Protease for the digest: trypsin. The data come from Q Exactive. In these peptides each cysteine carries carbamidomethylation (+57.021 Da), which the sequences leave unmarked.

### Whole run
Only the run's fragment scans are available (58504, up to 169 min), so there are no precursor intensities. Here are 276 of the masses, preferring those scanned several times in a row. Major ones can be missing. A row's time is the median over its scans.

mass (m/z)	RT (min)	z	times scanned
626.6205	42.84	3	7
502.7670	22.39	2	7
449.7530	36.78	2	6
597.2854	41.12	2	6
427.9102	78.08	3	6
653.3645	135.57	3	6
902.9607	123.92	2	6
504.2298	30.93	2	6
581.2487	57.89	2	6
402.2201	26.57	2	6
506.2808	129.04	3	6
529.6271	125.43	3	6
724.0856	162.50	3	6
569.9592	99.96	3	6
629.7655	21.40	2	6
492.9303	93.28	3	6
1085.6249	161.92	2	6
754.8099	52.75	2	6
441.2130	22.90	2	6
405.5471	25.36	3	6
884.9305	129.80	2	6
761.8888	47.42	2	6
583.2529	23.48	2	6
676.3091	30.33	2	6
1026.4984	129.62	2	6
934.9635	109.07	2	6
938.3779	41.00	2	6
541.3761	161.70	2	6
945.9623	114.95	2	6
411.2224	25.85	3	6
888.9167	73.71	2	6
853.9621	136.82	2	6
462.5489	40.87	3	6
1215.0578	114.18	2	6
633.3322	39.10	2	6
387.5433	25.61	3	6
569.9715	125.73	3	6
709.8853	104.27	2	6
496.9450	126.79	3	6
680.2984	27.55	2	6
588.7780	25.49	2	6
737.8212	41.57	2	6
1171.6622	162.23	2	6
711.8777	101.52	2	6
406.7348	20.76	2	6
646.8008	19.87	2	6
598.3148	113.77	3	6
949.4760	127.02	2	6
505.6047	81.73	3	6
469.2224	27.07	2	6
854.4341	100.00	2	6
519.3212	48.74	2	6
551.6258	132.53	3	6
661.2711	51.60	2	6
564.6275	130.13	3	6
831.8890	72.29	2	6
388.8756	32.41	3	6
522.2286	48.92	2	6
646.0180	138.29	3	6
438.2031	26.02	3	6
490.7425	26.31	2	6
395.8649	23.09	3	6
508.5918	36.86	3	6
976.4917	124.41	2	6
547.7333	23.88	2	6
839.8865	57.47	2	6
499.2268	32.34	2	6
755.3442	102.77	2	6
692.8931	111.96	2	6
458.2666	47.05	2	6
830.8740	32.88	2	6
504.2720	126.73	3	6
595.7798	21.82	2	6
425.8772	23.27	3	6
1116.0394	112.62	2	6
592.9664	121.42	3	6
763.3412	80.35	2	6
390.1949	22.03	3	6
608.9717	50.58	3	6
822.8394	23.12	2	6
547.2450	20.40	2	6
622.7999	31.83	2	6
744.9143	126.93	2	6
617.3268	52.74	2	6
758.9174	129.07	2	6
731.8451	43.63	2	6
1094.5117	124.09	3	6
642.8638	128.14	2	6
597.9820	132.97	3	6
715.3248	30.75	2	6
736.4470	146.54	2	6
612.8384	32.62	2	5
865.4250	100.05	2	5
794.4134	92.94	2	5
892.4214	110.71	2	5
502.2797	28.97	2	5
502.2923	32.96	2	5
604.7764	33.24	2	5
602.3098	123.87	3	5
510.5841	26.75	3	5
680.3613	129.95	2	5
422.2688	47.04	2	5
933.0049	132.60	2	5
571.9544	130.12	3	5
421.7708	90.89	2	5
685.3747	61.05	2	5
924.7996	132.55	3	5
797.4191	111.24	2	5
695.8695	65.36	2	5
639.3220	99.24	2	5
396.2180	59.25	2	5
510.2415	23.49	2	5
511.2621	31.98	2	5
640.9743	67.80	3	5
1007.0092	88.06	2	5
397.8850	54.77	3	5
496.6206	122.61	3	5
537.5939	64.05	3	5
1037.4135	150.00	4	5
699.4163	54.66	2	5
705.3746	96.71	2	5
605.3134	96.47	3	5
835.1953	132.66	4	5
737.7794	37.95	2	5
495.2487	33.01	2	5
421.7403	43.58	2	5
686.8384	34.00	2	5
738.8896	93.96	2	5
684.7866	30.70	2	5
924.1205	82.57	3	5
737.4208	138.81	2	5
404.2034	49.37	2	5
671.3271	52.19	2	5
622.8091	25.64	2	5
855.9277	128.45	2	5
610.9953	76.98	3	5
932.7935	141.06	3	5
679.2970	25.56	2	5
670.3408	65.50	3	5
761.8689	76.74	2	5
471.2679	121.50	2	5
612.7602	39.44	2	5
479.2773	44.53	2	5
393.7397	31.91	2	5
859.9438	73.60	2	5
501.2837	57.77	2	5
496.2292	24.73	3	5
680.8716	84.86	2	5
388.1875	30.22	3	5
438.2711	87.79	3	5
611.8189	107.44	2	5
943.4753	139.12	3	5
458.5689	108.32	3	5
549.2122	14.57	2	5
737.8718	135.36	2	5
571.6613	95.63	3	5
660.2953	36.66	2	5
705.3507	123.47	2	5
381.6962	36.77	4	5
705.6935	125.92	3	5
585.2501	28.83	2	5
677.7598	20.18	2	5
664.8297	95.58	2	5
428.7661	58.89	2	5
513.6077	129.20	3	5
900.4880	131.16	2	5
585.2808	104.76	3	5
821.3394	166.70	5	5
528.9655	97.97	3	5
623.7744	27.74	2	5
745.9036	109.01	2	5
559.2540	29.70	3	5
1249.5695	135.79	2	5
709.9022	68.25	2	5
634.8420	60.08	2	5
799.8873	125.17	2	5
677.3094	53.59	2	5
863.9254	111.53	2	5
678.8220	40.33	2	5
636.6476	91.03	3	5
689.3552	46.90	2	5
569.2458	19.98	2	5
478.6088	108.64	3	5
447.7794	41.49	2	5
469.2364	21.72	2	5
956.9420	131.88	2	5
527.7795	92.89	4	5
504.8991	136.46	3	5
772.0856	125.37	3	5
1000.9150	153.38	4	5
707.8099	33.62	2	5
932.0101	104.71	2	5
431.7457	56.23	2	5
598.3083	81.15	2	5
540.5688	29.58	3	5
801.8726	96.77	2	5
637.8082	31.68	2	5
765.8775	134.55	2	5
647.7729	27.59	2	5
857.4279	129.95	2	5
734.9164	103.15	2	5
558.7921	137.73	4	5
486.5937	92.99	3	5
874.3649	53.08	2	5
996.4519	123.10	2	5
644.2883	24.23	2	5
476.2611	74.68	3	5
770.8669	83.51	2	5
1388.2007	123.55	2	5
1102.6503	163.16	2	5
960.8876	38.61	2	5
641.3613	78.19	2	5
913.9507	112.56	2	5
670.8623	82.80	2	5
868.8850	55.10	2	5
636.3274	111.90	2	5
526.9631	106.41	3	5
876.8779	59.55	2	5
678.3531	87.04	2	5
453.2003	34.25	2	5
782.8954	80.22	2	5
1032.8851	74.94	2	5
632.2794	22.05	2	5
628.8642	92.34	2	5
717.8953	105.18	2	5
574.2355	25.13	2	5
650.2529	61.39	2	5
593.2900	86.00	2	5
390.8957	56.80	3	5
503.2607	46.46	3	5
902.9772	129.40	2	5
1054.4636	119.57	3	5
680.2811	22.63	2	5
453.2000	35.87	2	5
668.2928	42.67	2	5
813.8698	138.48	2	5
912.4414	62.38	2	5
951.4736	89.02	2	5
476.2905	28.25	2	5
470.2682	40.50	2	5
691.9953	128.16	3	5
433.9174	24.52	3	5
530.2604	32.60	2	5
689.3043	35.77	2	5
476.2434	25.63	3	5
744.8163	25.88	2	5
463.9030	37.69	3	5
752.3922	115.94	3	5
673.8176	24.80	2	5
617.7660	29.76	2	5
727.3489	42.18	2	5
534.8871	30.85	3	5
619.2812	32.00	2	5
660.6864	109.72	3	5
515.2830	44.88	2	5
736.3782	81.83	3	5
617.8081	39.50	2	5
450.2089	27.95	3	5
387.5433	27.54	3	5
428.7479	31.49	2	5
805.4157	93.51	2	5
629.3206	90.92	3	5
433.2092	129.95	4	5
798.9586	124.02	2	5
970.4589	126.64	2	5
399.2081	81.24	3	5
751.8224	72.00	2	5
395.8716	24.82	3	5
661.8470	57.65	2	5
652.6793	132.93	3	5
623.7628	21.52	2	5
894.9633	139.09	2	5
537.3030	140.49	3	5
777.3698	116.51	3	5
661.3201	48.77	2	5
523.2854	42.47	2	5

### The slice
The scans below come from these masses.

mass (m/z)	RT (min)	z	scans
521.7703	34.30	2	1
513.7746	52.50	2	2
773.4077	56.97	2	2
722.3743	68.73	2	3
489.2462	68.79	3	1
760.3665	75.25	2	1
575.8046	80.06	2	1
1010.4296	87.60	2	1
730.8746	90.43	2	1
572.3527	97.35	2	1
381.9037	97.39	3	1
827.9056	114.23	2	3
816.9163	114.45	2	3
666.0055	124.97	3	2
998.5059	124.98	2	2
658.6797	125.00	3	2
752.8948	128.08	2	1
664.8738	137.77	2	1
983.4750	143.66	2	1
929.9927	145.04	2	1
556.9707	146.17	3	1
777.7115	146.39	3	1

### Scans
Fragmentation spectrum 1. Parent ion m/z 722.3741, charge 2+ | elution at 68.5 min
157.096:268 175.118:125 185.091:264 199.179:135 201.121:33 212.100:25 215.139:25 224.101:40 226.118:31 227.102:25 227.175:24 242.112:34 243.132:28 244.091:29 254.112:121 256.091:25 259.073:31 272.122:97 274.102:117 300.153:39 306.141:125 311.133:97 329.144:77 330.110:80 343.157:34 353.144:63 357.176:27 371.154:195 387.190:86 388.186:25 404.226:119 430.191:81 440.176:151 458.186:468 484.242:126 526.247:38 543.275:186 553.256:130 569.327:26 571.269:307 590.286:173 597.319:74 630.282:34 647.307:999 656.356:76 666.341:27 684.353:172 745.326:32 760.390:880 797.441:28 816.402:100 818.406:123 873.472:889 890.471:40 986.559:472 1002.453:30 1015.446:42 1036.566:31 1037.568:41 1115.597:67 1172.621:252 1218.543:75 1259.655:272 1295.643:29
Fragment assignments: y1 = 175.118 | y3 = 404.226 | y5 = 590.286 | y6 = 647.307 | y7 = 760.390 | y8 = 873.472 | y9 = 986.559 | y10 = 1115.597 | y11 = 1172.621 | y12 = 1259.655 | b2 = 185.091 | b3 = 272.122 | b4 = 329.144 | b5 = 458.186 | b6 = 571.269 | b7 = 684.353 | b8 = 797.441 | y6-NH3 = 630.282 | b3-H2O = 254.112 | b4-H2O = 311.133 | b5-H2O = 440.176 | b6-H2O = 553.256 | b7-H2O = 666.341 | a2 = 157.096 | a5 = 430.191 | a6 = 543.275 | a7 = 656.356 | II-CO internal = 199.179 | EI-CO internal = 215.139 | PSG-H2O internal = 224.101 | II internal = 227.175 | PSG internal = 242.112 | EI internal = 243.132 | GGE internal = 244.091 | SGE-H2O internal = 256.091 | SGE internal = 274.102 | GEI internal = 300.153 | LGGE internal = 357.176 | PSGE internal = 371.154 | PSGEI internal = 484.242 | PSGEII internal = 597.319
Proposed sequence: SPSGEIILGGETQR
Confidence in the match: 99%
Next best: none close

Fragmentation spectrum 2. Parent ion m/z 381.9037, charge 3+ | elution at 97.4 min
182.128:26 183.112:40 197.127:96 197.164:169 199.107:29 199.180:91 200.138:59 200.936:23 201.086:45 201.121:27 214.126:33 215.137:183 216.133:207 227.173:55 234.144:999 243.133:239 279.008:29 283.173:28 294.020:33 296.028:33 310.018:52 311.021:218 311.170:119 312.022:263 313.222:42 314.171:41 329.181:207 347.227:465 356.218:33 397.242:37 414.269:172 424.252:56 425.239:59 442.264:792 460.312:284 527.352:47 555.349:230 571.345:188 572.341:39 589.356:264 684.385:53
Fragment assignments: y2 = 234.144 | y3 = 347.227 | y4 = 460.312 | y5 = 589.356 | b2 = 200.138 | b3 = 329.181 | b4 = 442.264 | b5 = 555.349 | b6 = 684.385 | y2-H2O = 216.133 | y5-H2O = 571.345 | b2-H2O = 182.128 | b2-NH3 = 183.112 | b3-H2O = 311.170 | b4-H2O = 424.252 | b4-NH3 = 425.239 | a4 = 414.269 | a5 = 527.352 | LI-CO internal = 199.180 | AE internal = 201.086 | LS internal = 201.121 | EL-CO internal = 215.137 | LI internal = 227.173 | EL internal = 243.133 | AEL internal = 314.171 | ELI internal = 356.218
Proposed sequence: KAELIELLSK
Confidence in the match: 99%
Next best: none close

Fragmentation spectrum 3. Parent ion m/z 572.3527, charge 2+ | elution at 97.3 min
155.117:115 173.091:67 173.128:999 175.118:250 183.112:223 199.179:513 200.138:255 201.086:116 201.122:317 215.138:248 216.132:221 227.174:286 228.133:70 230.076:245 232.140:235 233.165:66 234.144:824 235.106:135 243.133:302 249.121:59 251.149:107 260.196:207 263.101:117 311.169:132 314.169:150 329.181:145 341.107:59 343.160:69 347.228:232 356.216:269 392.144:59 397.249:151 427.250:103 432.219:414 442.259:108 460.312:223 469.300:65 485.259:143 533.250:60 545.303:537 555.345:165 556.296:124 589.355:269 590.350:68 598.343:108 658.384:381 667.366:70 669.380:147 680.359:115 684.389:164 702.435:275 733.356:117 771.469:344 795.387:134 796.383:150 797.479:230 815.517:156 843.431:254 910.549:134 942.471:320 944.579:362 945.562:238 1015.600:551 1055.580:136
The same neutral mass as scan 2, at another charge and at about the same time. Shared peaks include that scan's b3, b4, b5, b6, y2, y3, y4 and y5.
Fragment assignments: y2 = 234.144 | y3 = 347.228 | y4 = 460.312 | y5 = 589.355 | y6 = 702.435 | y7 = 815.517 | y8 = 944.579 | y9 = 1015.600 | b2 = 200.138 | b3 = 329.181 | b4 = 442.259 | b5 = 555.345 | b6 = 684.389 | b7 = 797.479 | b8 = 910.549 | y2-H2O = 216.132 | b2-NH3 = 183.112 | b3-H2O = 311.169 | b6-NH3 = 667.366 | AEL internal = 314.169 | ELI internal = 356.216 | AELI internal = 427.250 | LIEL internal = 469.300 | ELIE internal = 485.259
Proposed sequence: KAELIELLSK
Confidence in the match: 99%
Next best: none close

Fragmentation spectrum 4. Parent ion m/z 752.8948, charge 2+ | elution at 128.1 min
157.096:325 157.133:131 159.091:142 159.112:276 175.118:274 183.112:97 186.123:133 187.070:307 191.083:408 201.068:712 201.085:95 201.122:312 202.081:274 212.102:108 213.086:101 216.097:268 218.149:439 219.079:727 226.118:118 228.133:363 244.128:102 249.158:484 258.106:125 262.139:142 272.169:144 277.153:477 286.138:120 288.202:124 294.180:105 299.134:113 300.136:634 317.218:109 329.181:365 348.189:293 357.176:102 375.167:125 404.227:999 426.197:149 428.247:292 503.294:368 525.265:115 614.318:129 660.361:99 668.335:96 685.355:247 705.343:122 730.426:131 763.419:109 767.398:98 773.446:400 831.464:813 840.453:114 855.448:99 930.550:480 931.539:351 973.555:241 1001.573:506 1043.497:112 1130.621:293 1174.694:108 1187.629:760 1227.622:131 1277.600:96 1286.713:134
Fragment assignments: y2 = 218.149 | y3 = 404.227 | y4 = 503.294 | y6 = 730.426 | y7 = 831.464 | y8 = 930.550 | y11 = 1187.629 | y12 = 1286.713 | b2 = 219.079 | y2-NH3 = 201.122 | b2-H2O = 201.068 | b3-H2O = 300.136 | a2 = 191.083 | GV internal = 157.096 | EG internal = 187.070 | AE internal = 201.085 | TN internal = 216.097 | NL internal = 228.133 | AEG internal = 258.106 | EGV internal = 286.138 | TNL internal = 329.181 | VAEG internal = 357.176 | VTNL internal = 428.247 | Imm-W = 159.091
Proposed sequence: MSVAEGVTNLVWAK
Confidence in the match: 99%
Next best: none close

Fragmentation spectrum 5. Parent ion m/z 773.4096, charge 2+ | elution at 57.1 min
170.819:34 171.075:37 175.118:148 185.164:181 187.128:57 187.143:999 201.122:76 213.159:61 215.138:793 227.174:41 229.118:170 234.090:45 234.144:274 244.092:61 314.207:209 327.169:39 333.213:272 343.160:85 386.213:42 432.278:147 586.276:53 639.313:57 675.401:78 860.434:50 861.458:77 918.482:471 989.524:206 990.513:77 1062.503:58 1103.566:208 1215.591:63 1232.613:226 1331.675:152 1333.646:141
Fragment assignments: y2 = 234.144 | y3 = 333.213 | y4 = 432.278 | y7 = 675.401 | y9 = 861.458 | y10 = 918.482 | y11 = 989.524 | y12 = 1103.566 | y13 = 1232.613 | y14 = 1331.675 | b2 = 215.138 | b3 = 314.207 | y13-NH3 = 1215.591 | a2 = 187.143 | IV-CO internal = 185.164 | VE-CO internal = 201.122 | IV internal = 213.159 | VE internal = 229.118 | EN internal = 244.092 | VEN internal = 343.160
Proposed sequence: TIVENAGGEGSVVVSK
Confidence in the match: 99%
Next best: none close

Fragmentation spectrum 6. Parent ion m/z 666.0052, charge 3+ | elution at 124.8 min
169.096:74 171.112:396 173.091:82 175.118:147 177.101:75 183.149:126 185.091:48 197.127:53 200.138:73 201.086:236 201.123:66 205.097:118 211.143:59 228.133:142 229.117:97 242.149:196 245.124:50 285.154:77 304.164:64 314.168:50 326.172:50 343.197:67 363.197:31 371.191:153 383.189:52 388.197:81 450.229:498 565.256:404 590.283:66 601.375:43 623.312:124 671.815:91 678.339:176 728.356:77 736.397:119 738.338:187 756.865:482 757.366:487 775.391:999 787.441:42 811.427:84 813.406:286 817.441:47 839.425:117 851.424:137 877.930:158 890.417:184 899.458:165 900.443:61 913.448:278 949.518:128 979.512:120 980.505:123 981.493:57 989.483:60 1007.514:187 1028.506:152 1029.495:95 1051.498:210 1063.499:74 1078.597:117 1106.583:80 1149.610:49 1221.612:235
Fragment assignments: no assignments
Proposed sequence: none found

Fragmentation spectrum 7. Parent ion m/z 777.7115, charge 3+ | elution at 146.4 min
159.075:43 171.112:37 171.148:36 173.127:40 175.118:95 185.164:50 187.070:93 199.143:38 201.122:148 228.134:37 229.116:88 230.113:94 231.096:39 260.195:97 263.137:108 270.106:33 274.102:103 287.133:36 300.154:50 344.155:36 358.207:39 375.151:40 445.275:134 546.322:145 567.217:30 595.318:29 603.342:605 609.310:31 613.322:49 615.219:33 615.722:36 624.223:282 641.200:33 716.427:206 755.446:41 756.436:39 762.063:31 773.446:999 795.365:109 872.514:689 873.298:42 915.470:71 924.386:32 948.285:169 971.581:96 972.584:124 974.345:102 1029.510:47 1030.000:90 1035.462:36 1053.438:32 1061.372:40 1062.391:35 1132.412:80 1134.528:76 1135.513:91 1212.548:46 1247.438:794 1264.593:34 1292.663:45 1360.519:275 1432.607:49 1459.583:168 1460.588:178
Fragment assignments: y2 = 260.195 | y4 = 445.275 | y5 = 546.322 | y6 = 603.342 | y7 = 716.427 | y8 = 773.446 | y9 = 872.514 | y10 = 971.581 | y19²⁺ = 1029.510 | b3 = 274.102 | b4 = 375.151 | b6 = 641.200 | b8 = 948.285 | b9 = 1061.372 | b10 = 1132.412 | b11 = 1247.438 | b12 = 1360.519 | b13 = 1459.583 | y8-H2O = 755.446 | GT internal = 159.075 | GL internal = 171.112 | VV-CO internal = 171.148 | GE internal = 187.070 | VV internal = 199.143 | DL-CO internal = 201.122 | GLG internal = 228.134 | DL internal = 229.116 | ET internal = 231.096 | TGQ internal = 287.133 | IAD internal = 300.154 | GTGQ internal = 344.155 | b13+i = 1460.588
Proposed sequence: SGETEDCFIADLVVGLGTGQIK + a sodium ion in place of a proton (+21.982 Da) (site open)
Confidence in the match: 90%
Next best: none close

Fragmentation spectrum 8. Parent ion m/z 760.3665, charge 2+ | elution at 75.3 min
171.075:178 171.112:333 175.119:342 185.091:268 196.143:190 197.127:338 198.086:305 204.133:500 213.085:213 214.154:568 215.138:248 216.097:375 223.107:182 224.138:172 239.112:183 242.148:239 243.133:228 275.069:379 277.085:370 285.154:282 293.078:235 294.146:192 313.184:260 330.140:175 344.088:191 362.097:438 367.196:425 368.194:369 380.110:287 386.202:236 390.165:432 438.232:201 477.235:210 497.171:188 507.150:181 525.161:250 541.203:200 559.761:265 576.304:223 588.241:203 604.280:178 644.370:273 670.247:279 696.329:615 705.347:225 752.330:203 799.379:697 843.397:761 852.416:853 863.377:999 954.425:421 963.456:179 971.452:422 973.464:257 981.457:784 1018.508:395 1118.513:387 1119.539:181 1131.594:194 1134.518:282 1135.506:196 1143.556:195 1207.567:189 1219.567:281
Fragment assignments: y2 = 204.133 | y3 = 367.196 | y4 = 438.232 | y7 = 696.329 | y8 = 843.397 | y9 = 971.452 | y10 = 1134.518 | b2 = 171.112 | b3 = 285.154 | b4 = 386.202 | y9-NH3 = 954.425 | b4-H2O = 368.194 | b11-H2O = 1135.506 | GSNA internal = 330.140
Proposed sequence: GLNTYQFGSNAYGK
Confidence in the match: 90%
Next best: none close

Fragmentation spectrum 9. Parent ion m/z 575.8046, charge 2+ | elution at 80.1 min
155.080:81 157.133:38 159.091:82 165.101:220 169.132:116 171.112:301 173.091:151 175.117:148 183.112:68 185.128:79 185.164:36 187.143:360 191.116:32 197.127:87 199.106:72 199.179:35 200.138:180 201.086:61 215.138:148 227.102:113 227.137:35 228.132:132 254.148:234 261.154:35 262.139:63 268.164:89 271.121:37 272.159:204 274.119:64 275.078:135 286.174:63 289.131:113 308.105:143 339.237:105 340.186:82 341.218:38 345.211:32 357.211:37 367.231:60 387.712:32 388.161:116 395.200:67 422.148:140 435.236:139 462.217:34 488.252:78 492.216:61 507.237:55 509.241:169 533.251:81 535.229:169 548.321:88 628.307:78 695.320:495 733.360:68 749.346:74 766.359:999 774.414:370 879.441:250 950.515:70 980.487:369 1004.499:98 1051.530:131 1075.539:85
Fragment assignments: y1 = 175.117 | y3 = 395.200 | y4 = 509.241 | y5 = 695.320 | y6 = 766.359 | y7 = 879.441 | y8 = 980.487 | y9 = 1051.530 | b2 = 171.112 | b3 = 272.159 | y4-NH3 = 492.216 | b3-H2O = 254.148 | b4-H2O = 367.231 | AT-H2O internal = 155.080 | IA-CO internal = 157.133 | AT internal = 173.091 | IA internal = 185.128 | TI-CO internal = 187.143 | TI-H2O internal = 197.127 | TI internal = 215.138 | ATI-H2O internal = 268.164 | ATI internal = 286.174 | ATIA internal = 357.211 | Imm-W = 159.091
Proposed sequence: VATIAWNGYR
Confidence in the match: 99%
Next best: none close

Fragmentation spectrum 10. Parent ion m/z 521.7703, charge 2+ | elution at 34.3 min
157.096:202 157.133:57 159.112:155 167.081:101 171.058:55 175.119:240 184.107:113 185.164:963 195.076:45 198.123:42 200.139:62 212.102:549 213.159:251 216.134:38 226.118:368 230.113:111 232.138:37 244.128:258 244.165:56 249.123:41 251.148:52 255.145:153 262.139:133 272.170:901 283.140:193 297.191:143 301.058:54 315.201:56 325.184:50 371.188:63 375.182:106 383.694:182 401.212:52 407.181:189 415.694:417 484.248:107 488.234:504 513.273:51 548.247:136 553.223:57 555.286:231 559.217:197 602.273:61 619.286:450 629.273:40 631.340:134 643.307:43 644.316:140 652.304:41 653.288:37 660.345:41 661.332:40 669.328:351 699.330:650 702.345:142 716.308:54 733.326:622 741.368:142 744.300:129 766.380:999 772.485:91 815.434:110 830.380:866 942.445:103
Fragment assignments: y1 = 175.119 | y2 = 272.170 | y3 = 401.212 | y4 = 548.247 | y5 = 619.286 | y6 = 733.326 | y7 = 830.380 | y7²⁺ = 415.694 | b2 = 213.159 | y2-NH3 = 255.145 | y4-CH4SO = 484.248 | y5-CH4SO = 555.286 | y6-CH4SO = 669.328 | y6-NH3 = 716.308 | y7-CH4SO = 766.380 | y7-CH4SO²⁺ = 383.694 | y7-NH3²⁺ = 407.181 | a2 = 185.164 | PN-CO internal = 184.107 | PN internal = 212.102 | PNA internal = 283.140 | PNAM[Oxidation]E internal = 559.217
Proposed sequence: LVPNAM[Oxidation]EPR
Confidence in the match: 99%
Next best: none close

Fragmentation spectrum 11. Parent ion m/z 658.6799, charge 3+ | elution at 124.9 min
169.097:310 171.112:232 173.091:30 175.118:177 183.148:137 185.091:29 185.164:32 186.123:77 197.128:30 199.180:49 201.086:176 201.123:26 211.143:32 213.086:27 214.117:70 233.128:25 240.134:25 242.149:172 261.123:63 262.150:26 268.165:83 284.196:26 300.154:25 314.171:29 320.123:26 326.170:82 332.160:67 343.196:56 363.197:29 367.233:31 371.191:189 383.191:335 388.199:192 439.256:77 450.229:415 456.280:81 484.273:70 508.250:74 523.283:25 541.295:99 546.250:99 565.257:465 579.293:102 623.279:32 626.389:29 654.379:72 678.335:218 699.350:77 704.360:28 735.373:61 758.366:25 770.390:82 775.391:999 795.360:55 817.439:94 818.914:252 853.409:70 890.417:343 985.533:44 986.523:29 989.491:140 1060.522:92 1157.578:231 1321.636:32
Fragment assignments: y1 = 175.118 | y2 = 262.150 | y3 = 363.197 | y4 = 450.229 | y5 = 565.257 | y6 = 678.335 | y7 = 775.391 | y7²⁺ = 388.199 | y8 = 890.417 | y9 = 989.491 | y10 = 1060.522 | y11 = 1157.578 | y11²⁺ = 579.293 | b2 = 171.112 | b3 = 242.149 | b4 = 371.191 | b5 = 484.273 | b6 = 541.295 | b7 = 654.379 | b8 = 817.439 | b10 = 985.533 | y7-NH3 = 758.366 | b6-H2O = 523.283 | a4 = 343.196 | a5 = 456.280 | a7 = 626.389 | PA internal = 169.097 | AE-CO internal = 173.091 | PL-CO internal = 183.148 | DP-CO internal = 185.091 | AE internal = 201.086 | PL internal = 211.143 | DP internal = 213.086 | YP-CO internal = 233.128 | YP internal = 261.123 | PAV internal = 268.165 | LGI internal = 284.196 | ELG internal = 300.154 | IAE internal = 314.171 | DPL internal = 326.170 | YPA internal = 332.160 | PAVD internal = 383.191
Proposed sequence: GIAELGIYPAVDPLDSTSR
Confidence in the match: 99%
Next best: none close

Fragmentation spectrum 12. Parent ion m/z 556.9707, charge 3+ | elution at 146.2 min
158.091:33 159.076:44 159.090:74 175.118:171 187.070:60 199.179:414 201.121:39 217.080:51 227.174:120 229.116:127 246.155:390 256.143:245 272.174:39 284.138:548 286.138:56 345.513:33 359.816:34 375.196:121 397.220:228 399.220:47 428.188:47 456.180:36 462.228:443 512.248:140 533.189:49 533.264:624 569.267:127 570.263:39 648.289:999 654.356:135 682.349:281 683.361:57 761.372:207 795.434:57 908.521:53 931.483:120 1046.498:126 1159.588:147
Fragment assignments: y1 = 175.118 | y2 = 246.155 | y3 = 375.196 | y4 = 462.228 | y5 = 533.264 | y6 = 648.289 | y7 = 761.372 | y9 = 931.483 | y10 = 1046.498 | y11 = 1159.588 | b2 = 227.174 | b7 = 795.434 | b8 = 908.521 | y1-NH3 = 158.091 | a2 = 199.179 | AS internal = 159.076 | DA internal = 187.070 | ID-CO internal = 201.121 | SE internal = 217.080 | ID internal = 229.116 | PW-CO internal = 256.143 | PW internal = 284.138 | IDG internal = 286.138 | LPW internal = 397.220 | IDGL internal = 399.220 | PWID internal = 512.248 | PWIDG internal = 569.267 | PWIDGL internal = 682.349 | Imm-W = 159.090
Proposed sequence: LLPWIDGLLDASEAR
Confidence in the match: 99%
Next best: none close

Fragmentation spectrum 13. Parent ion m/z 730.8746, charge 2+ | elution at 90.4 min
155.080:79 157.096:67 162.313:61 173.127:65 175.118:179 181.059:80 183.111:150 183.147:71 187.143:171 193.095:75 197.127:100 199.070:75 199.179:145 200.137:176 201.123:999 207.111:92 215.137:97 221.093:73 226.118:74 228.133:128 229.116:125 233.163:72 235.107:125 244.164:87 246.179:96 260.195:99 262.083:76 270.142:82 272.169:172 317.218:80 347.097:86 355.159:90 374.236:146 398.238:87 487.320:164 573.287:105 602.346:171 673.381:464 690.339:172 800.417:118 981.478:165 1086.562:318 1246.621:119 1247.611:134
Fragment assignments: y2 = 260.195 | y3 = 317.218 | y4 = 374.236 | y5 = 487.320 | y6 = 602.346 | y7 = 673.381 | y11 = 1086.562 | b2 = 215.137 | b2-H2O = 197.127 | a2 = 187.143 | LGG internal = 228.133 | CGE internal = 347.097
Proposed sequence: LTCGENIADLGGLK
Confidence in the match: 99%
Next best: none close

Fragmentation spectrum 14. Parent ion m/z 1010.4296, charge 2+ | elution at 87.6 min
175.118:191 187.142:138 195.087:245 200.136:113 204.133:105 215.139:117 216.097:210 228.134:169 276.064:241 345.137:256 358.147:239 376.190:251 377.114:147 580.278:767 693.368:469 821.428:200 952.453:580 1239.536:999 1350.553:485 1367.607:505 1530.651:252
Fragment assignments: y1 = 175.118 | y3 = 376.190 | y5 = 580.278 | y6 = 693.368 | y7 = 821.428 | y8 = 952.453 | y11 = 1239.536 | y12 = 1367.607 | y13 = 1530.651 | b2 = 215.139 | y12-NH3 = 1350.553 | a2 = 187.142 | CD internal = 276.064
Proposed sequence: LTCDYQGDDMQIGFNSR
Confidence in the match: 99%
Next best: none close

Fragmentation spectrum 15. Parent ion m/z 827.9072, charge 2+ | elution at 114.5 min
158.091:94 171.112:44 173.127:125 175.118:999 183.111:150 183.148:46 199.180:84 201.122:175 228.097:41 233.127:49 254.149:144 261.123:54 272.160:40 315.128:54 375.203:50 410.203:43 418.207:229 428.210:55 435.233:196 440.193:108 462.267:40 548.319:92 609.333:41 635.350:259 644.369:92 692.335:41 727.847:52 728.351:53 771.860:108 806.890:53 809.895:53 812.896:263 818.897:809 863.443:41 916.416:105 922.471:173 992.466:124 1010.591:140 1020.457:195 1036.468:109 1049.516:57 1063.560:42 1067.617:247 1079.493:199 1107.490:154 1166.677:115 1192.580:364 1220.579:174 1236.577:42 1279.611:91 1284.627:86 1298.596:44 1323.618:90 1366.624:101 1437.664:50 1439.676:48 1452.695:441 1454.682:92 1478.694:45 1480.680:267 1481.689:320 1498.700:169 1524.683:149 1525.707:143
Fragment assignments: y1 = 175.118 | y3 = 435.233 | y4 = 548.319 | y5 = 635.350 | y11²⁺ = 692.335 | y12 = 1454.682 | y12²⁺ = 727.847 | b2 = 201.122 | b3 = 272.160 | b9 = 1020.457 | b10 = 1107.490 | b11 = 1220.579 | b13 = 1480.680 | y1-NH3 = 158.091 | y3-NH3 = 418.207 | y7-NH3 = 916.416 | y11-NH3 = 1366.624 | y12-NH3 = 1437.664 | y13-NH3 = 1524.683 | b2-H2O = 183.111 | b3-H2O = 254.149 | b5-H2O = 428.210 | a2 = 173.127 | a9 = 992.466 | a10 = 1079.493 | a11 = 1192.580 | a13 = 1452.695 | precursor-H2O²⁺ = 818.897 | PY-CO internal = 233.127 | PY internal = 261.123 | y12²⁺+i = 728.351 | b13+i = 1481.689
Proposed sequence: ISASSIYFESLPYR, carrying a sodium ion in place of a proton (+21.982 Da) at an undetermined site
Confidence in the match: 40%
Next best: none close

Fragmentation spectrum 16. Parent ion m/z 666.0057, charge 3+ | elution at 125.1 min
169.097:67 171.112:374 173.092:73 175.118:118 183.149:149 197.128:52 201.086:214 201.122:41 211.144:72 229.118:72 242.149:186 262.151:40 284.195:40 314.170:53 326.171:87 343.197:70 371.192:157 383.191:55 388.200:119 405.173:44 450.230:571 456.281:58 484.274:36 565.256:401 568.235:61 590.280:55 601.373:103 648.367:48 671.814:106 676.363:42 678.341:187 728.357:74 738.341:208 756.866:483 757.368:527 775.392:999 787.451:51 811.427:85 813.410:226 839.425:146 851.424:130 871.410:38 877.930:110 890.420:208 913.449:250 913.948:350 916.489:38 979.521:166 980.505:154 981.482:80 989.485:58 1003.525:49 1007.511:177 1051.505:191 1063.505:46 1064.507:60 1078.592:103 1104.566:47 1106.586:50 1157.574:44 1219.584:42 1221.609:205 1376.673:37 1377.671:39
Fragment assignments: no assignments
Proposed sequence: no reliable match

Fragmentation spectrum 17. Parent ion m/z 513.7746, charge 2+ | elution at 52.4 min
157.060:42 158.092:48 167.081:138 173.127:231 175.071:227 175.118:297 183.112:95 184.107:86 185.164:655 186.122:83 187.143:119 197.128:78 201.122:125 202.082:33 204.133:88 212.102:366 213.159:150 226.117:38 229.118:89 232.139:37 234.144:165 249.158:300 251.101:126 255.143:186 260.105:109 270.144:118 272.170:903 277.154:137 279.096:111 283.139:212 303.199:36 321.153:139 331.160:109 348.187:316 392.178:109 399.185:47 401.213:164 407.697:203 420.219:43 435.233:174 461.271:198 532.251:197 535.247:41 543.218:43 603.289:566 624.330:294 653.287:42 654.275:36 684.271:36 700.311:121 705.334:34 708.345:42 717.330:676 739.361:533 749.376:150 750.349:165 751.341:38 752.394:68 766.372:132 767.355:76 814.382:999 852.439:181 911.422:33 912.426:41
Against scan 10, the neutral mass is about 15.99 Da lighter. Recurring here: scan 10's b2, y1, y2 and y3. Shifted by that mass, divided by the ion's charge: that scan's y4 to 532.251, y5 to 603.289, y6 to 717.330, y7 to 814.382, y7²⁺ to 407.697.
Fragment assignments: y1 = 175.118 | y2 = 272.170 | y3 = 401.213 | y4 = 532.251 | y5 = 603.289 | y6 = 717.330 | y7 = 814.382 | y7²⁺ = 407.697 | b2 = 213.159 | y1-NH3 = 158.092 | y2-NH3 = 255.143 | y6-NH3 = 700.311 | y7-NH3²⁺ = 399.185 | a2 = 185.164 | PN-CO internal = 184.107 | VP internal = 197.128 | PN internal = 212.102 | PNA internal = 283.139 | PNAME internal = 543.218
Proposed sequence: LVPNAMEPR
Confidence in the match: 99%
Next best: none close

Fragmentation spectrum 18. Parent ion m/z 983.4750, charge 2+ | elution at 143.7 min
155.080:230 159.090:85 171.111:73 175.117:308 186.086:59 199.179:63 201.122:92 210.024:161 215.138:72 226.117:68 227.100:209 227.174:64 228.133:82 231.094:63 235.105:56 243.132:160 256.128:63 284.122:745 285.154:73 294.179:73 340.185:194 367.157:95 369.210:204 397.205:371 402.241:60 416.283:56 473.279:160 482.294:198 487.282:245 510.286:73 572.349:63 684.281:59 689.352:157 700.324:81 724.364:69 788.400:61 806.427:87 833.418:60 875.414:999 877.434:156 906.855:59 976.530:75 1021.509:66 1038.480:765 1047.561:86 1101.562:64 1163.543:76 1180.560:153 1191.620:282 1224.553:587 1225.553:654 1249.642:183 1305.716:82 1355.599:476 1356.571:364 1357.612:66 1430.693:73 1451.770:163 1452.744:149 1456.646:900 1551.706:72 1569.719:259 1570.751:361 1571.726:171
Fragment assignments: y3 = 402.241 | y4 = 473.279 | y6 = 689.352 | y8 = 875.414 | y10 = 1224.553 | y11 = 1355.599 | y12 = 1456.646 | y13 = 1569.719 | b2 = 155.080 | b3 = 284.122 | b4 = 397.205 | b5 = 510.286 | y13-H2O = 1551.706 | b7-H2O = 724.364 | a3 = 256.128 | a4 = 369.210 | a5 = 482.294 | AN internal = 186.086 | LL-CO internal = 199.179 | LT internal = 215.138 | PE internal = 227.100 | LL internal = 227.174 | EL internal = 243.132 | ANV internal = 285.154 | PEL internal = 340.185 | Imm-W = 159.090 | y10+i = 1225.553
Proposed sequence: GPELLTMW[Oxidation]FGESEANVR[Methyl]
Confidence in the match: 85%
Next best: none close

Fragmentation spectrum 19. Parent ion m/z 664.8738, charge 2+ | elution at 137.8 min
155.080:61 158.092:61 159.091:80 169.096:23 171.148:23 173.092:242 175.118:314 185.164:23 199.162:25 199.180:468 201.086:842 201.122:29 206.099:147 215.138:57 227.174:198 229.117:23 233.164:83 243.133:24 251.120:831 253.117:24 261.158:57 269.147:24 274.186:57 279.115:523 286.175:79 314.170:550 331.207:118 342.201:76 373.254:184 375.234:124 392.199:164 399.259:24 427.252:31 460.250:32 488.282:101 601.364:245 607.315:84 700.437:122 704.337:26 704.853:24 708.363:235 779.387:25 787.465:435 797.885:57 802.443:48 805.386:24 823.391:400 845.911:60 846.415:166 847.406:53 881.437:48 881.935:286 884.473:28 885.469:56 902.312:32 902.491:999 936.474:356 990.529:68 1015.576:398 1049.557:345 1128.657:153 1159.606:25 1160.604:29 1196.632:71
Fragment assignments: y1 = 175.118 | y2 = 274.186 | y3 = 373.254 | y4 = 488.282 | y5 = 601.364 | y6 = 700.437 | y7 = 787.465 | y8 = 902.491 | y9 = 1015.576 | y10 = 1128.657 | b2 = 201.086 | b3 = 314.170 | b4 = 427.252 | y1-NH3 = 158.092 | y8-H2O = 884.473 | y8-NH3 = 885.469 | a2 = 173.092 | a3 = 286.175 | a4 = 399.259 | LI-CO internal = 199.180 | ID-CO internal = 201.122 | EL-CO internal = 215.138 | LI internal = 227.174 | ID internal = 229.117 | EL internal = 243.133 | LID internal = 342.201
Proposed sequence: AELIDSVLDVVR
Confidence in the match: 99%
Next best: none close

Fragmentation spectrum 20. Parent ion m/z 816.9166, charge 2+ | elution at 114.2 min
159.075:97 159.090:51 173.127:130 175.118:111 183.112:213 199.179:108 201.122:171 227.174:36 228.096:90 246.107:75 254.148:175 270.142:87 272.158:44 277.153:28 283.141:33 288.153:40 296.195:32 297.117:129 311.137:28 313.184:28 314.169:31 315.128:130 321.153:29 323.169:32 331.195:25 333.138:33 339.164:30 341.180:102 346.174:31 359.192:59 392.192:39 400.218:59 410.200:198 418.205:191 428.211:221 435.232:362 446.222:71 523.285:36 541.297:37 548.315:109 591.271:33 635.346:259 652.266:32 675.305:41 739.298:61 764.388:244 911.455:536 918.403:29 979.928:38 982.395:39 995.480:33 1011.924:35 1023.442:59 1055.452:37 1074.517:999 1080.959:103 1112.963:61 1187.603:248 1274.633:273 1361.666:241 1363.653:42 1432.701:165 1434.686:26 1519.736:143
Fragment assignments: y1 = 175.118 | y3 = 435.232 | y4 = 548.315 | y5 = 635.346 | y6 = 764.388 | y7 = 911.455 | y8 = 1074.517 | y9 = 1187.603 | y10 = 1274.633 | y11 = 1361.666 | y12 = 1432.701 | y13 = 1519.736 | b2 = 201.122 | b3 = 272.158 | b4 = 359.192 | b5 = 446.222 | y2-NH3 = 321.153 | y3-NH3 = 418.205 | b2-H2O = 183.112 | b3-H2O = 254.148 | b4-H2O = 341.180 | b5-H2O = 428.211 | b6-H2O = 541.297 | a2 = 173.127 | a4 = 331.195 | SA internal = 159.075 | SAS-H2O internal = 228.096 | SAS internal = 246.107 | SSI-H2O internal = 270.142 | IY internal = 277.153 | YF-CO internal = 283.141 | SSI internal = 288.153 | YF internal = 311.137 | SASS internal = 333.138
Proposed sequence: ISASSIYFESLPYR
Confidence in the match: 99%
Next best: none close

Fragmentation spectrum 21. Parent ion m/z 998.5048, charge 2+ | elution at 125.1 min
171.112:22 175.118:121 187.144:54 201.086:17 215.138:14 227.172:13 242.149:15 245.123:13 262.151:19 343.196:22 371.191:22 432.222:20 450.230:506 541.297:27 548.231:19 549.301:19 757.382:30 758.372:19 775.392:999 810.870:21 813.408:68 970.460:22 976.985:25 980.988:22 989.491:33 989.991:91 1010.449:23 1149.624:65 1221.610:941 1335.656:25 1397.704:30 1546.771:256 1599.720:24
Fragment assignments: y1 = 175.118 | y2 = 262.151 | y4 = 450.230 | y7 = 775.392 | y15²⁺ = 813.408 | b2 = 171.112 | b3 = 242.149 | b4 = 371.191 | b6 = 541.297 | b12 = 1221.610 | b15 = 1546.771 | y2-NH3 = 245.123 | y4-H2O = 432.222 | y5-NH3 = 548.231 | y7-H2O = 757.382 | y7-NH3 = 758.372 | a4 = 343.196 | precursor-H2O²⁺ = 989.491 | precursor-NH3²⁺ = 989.991 | AE internal = 201.086
Proposed sequence: GIAELGIYPAVDPLDSTSR with a sodium ion in place of a proton (+21.982 Da); the site is not settled
Confidence in the match: 40%
Next best: none close

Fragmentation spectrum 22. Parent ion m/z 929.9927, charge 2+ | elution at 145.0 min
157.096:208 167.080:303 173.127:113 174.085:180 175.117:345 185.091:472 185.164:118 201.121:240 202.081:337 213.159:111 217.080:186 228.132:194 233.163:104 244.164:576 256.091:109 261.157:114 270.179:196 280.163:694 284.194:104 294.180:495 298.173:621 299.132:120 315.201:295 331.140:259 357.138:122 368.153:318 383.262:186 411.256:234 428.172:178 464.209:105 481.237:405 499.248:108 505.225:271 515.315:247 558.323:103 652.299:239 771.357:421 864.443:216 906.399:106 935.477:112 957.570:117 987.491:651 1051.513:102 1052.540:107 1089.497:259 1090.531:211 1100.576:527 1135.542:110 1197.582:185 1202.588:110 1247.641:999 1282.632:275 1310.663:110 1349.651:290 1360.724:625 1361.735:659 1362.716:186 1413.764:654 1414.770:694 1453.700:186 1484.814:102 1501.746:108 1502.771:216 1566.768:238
Fragment assignments: y2 = 244.164 | y3 = 315.201 | y5 = 515.315 | y9 = 987.491 | y10 = 1100.576 | y11 = 1247.641 | y12 = 1360.724 | b2 = 202.081 | b3 = 299.132 | b5 = 499.248 | y3-NH3 = 298.173 | y4-NH3 = 411.256 | b4-H2O = 368.153 | b5-H2O = 481.237 | a2 = 174.085 | FIDE internal = 505.225 | PSIIF internal = 558.323 | y12+i = 1361.735
Proposed sequence: NSPSIIFIDEIDSIAPK
Confidence in the match: 99%
Next best: none close

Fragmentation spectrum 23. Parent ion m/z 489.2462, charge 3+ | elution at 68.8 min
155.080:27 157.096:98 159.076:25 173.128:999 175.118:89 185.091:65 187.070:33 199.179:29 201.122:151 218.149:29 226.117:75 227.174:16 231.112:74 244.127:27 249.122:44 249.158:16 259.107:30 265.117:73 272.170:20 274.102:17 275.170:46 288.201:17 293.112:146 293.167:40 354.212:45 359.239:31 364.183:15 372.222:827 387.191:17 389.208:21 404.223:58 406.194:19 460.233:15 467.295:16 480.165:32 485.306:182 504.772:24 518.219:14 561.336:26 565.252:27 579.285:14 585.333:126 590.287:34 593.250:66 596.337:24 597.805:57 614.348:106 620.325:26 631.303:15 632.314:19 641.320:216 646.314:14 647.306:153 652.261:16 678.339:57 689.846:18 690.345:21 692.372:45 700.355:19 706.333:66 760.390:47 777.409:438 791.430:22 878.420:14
Compared with scan 1, this peptide measures about 21.98 Da heavier. Shared peaks include that scan's b2, y1, y3, y5, y6 and y7. Shifted by that mass: scan 1's b5 to 480.165, b6 to 593.250, b7 to 706.333.
Fragment assignments: y1 = 175.118 | y3 = 404.223 | y5 = 590.287 | y6 = 647.306 | y7 = 760.390 | y11²⁺ = 597.805 | y12²⁺ = 641.320 | y13²⁺ = 689.846 | y13³⁺ = 460.233 | b2 = 185.091 | b5 = 480.165 | b6 = 593.250 | b7 = 706.333 | y12-H2O²⁺ = 632.314 | a2 = 157.096 | a3 = 244.127 | a6 = 565.252 | a7 = 678.339 | y13²⁺+i = 690.345
Proposed sequence: SPSGEIILGGETQR and a sodium ion in place of a proton (+21.982 Da), position not fixed by the fragments
Confidence in the match: 90%
Next best: none close

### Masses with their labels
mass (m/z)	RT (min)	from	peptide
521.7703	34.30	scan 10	LVPNAM[Oxidation]EPR
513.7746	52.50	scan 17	LVPNAMEPR
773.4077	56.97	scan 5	TIVENAGGEGSVVVSK
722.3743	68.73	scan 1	SPSGEIILGGETQR
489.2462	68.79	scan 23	SPSGEIILGGETQR and a sodium ion in place of a proton (+21.982 Da), position not fixed by the fragments
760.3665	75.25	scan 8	GLNTYQFGSNAYGK
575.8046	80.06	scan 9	VATIAWNGYR
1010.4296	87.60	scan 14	LTCDYQGDDMQIGFNSR
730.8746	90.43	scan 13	LTCGENIADLGGLK
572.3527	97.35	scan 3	KAELIELLSK
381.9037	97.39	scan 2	KAELIELLSK
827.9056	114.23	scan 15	ISASSIYFESLPYR and a sodium ion in place of a proton (+21.982 Da), position not fixed by the fragments (only a guess)
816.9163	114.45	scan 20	ISASSIYFESLPYR
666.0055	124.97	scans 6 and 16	unlabelled
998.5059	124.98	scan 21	GIAELGIYPAVDPLDSTSR and a sodium ion in place of a proton (+21.982 Da), position not fixed by the fragments (only a guess)
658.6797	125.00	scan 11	GIAELGIYPAVDPLDSTSR
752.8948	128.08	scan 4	MSVAEGVTNLVWAK
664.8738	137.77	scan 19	AELIDSVLDVVR
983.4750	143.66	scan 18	GPELLTMW[Oxidation]FGESEANVR[Methyl]
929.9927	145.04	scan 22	NSPSIIFIDEIDSIAPK
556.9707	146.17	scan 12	LLPWIDGLLDASEAR
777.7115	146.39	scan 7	SGETEDCFIADLVVGLGTGQIK with a sodium ion in place of a proton (+21.982 Da) (unlocalised)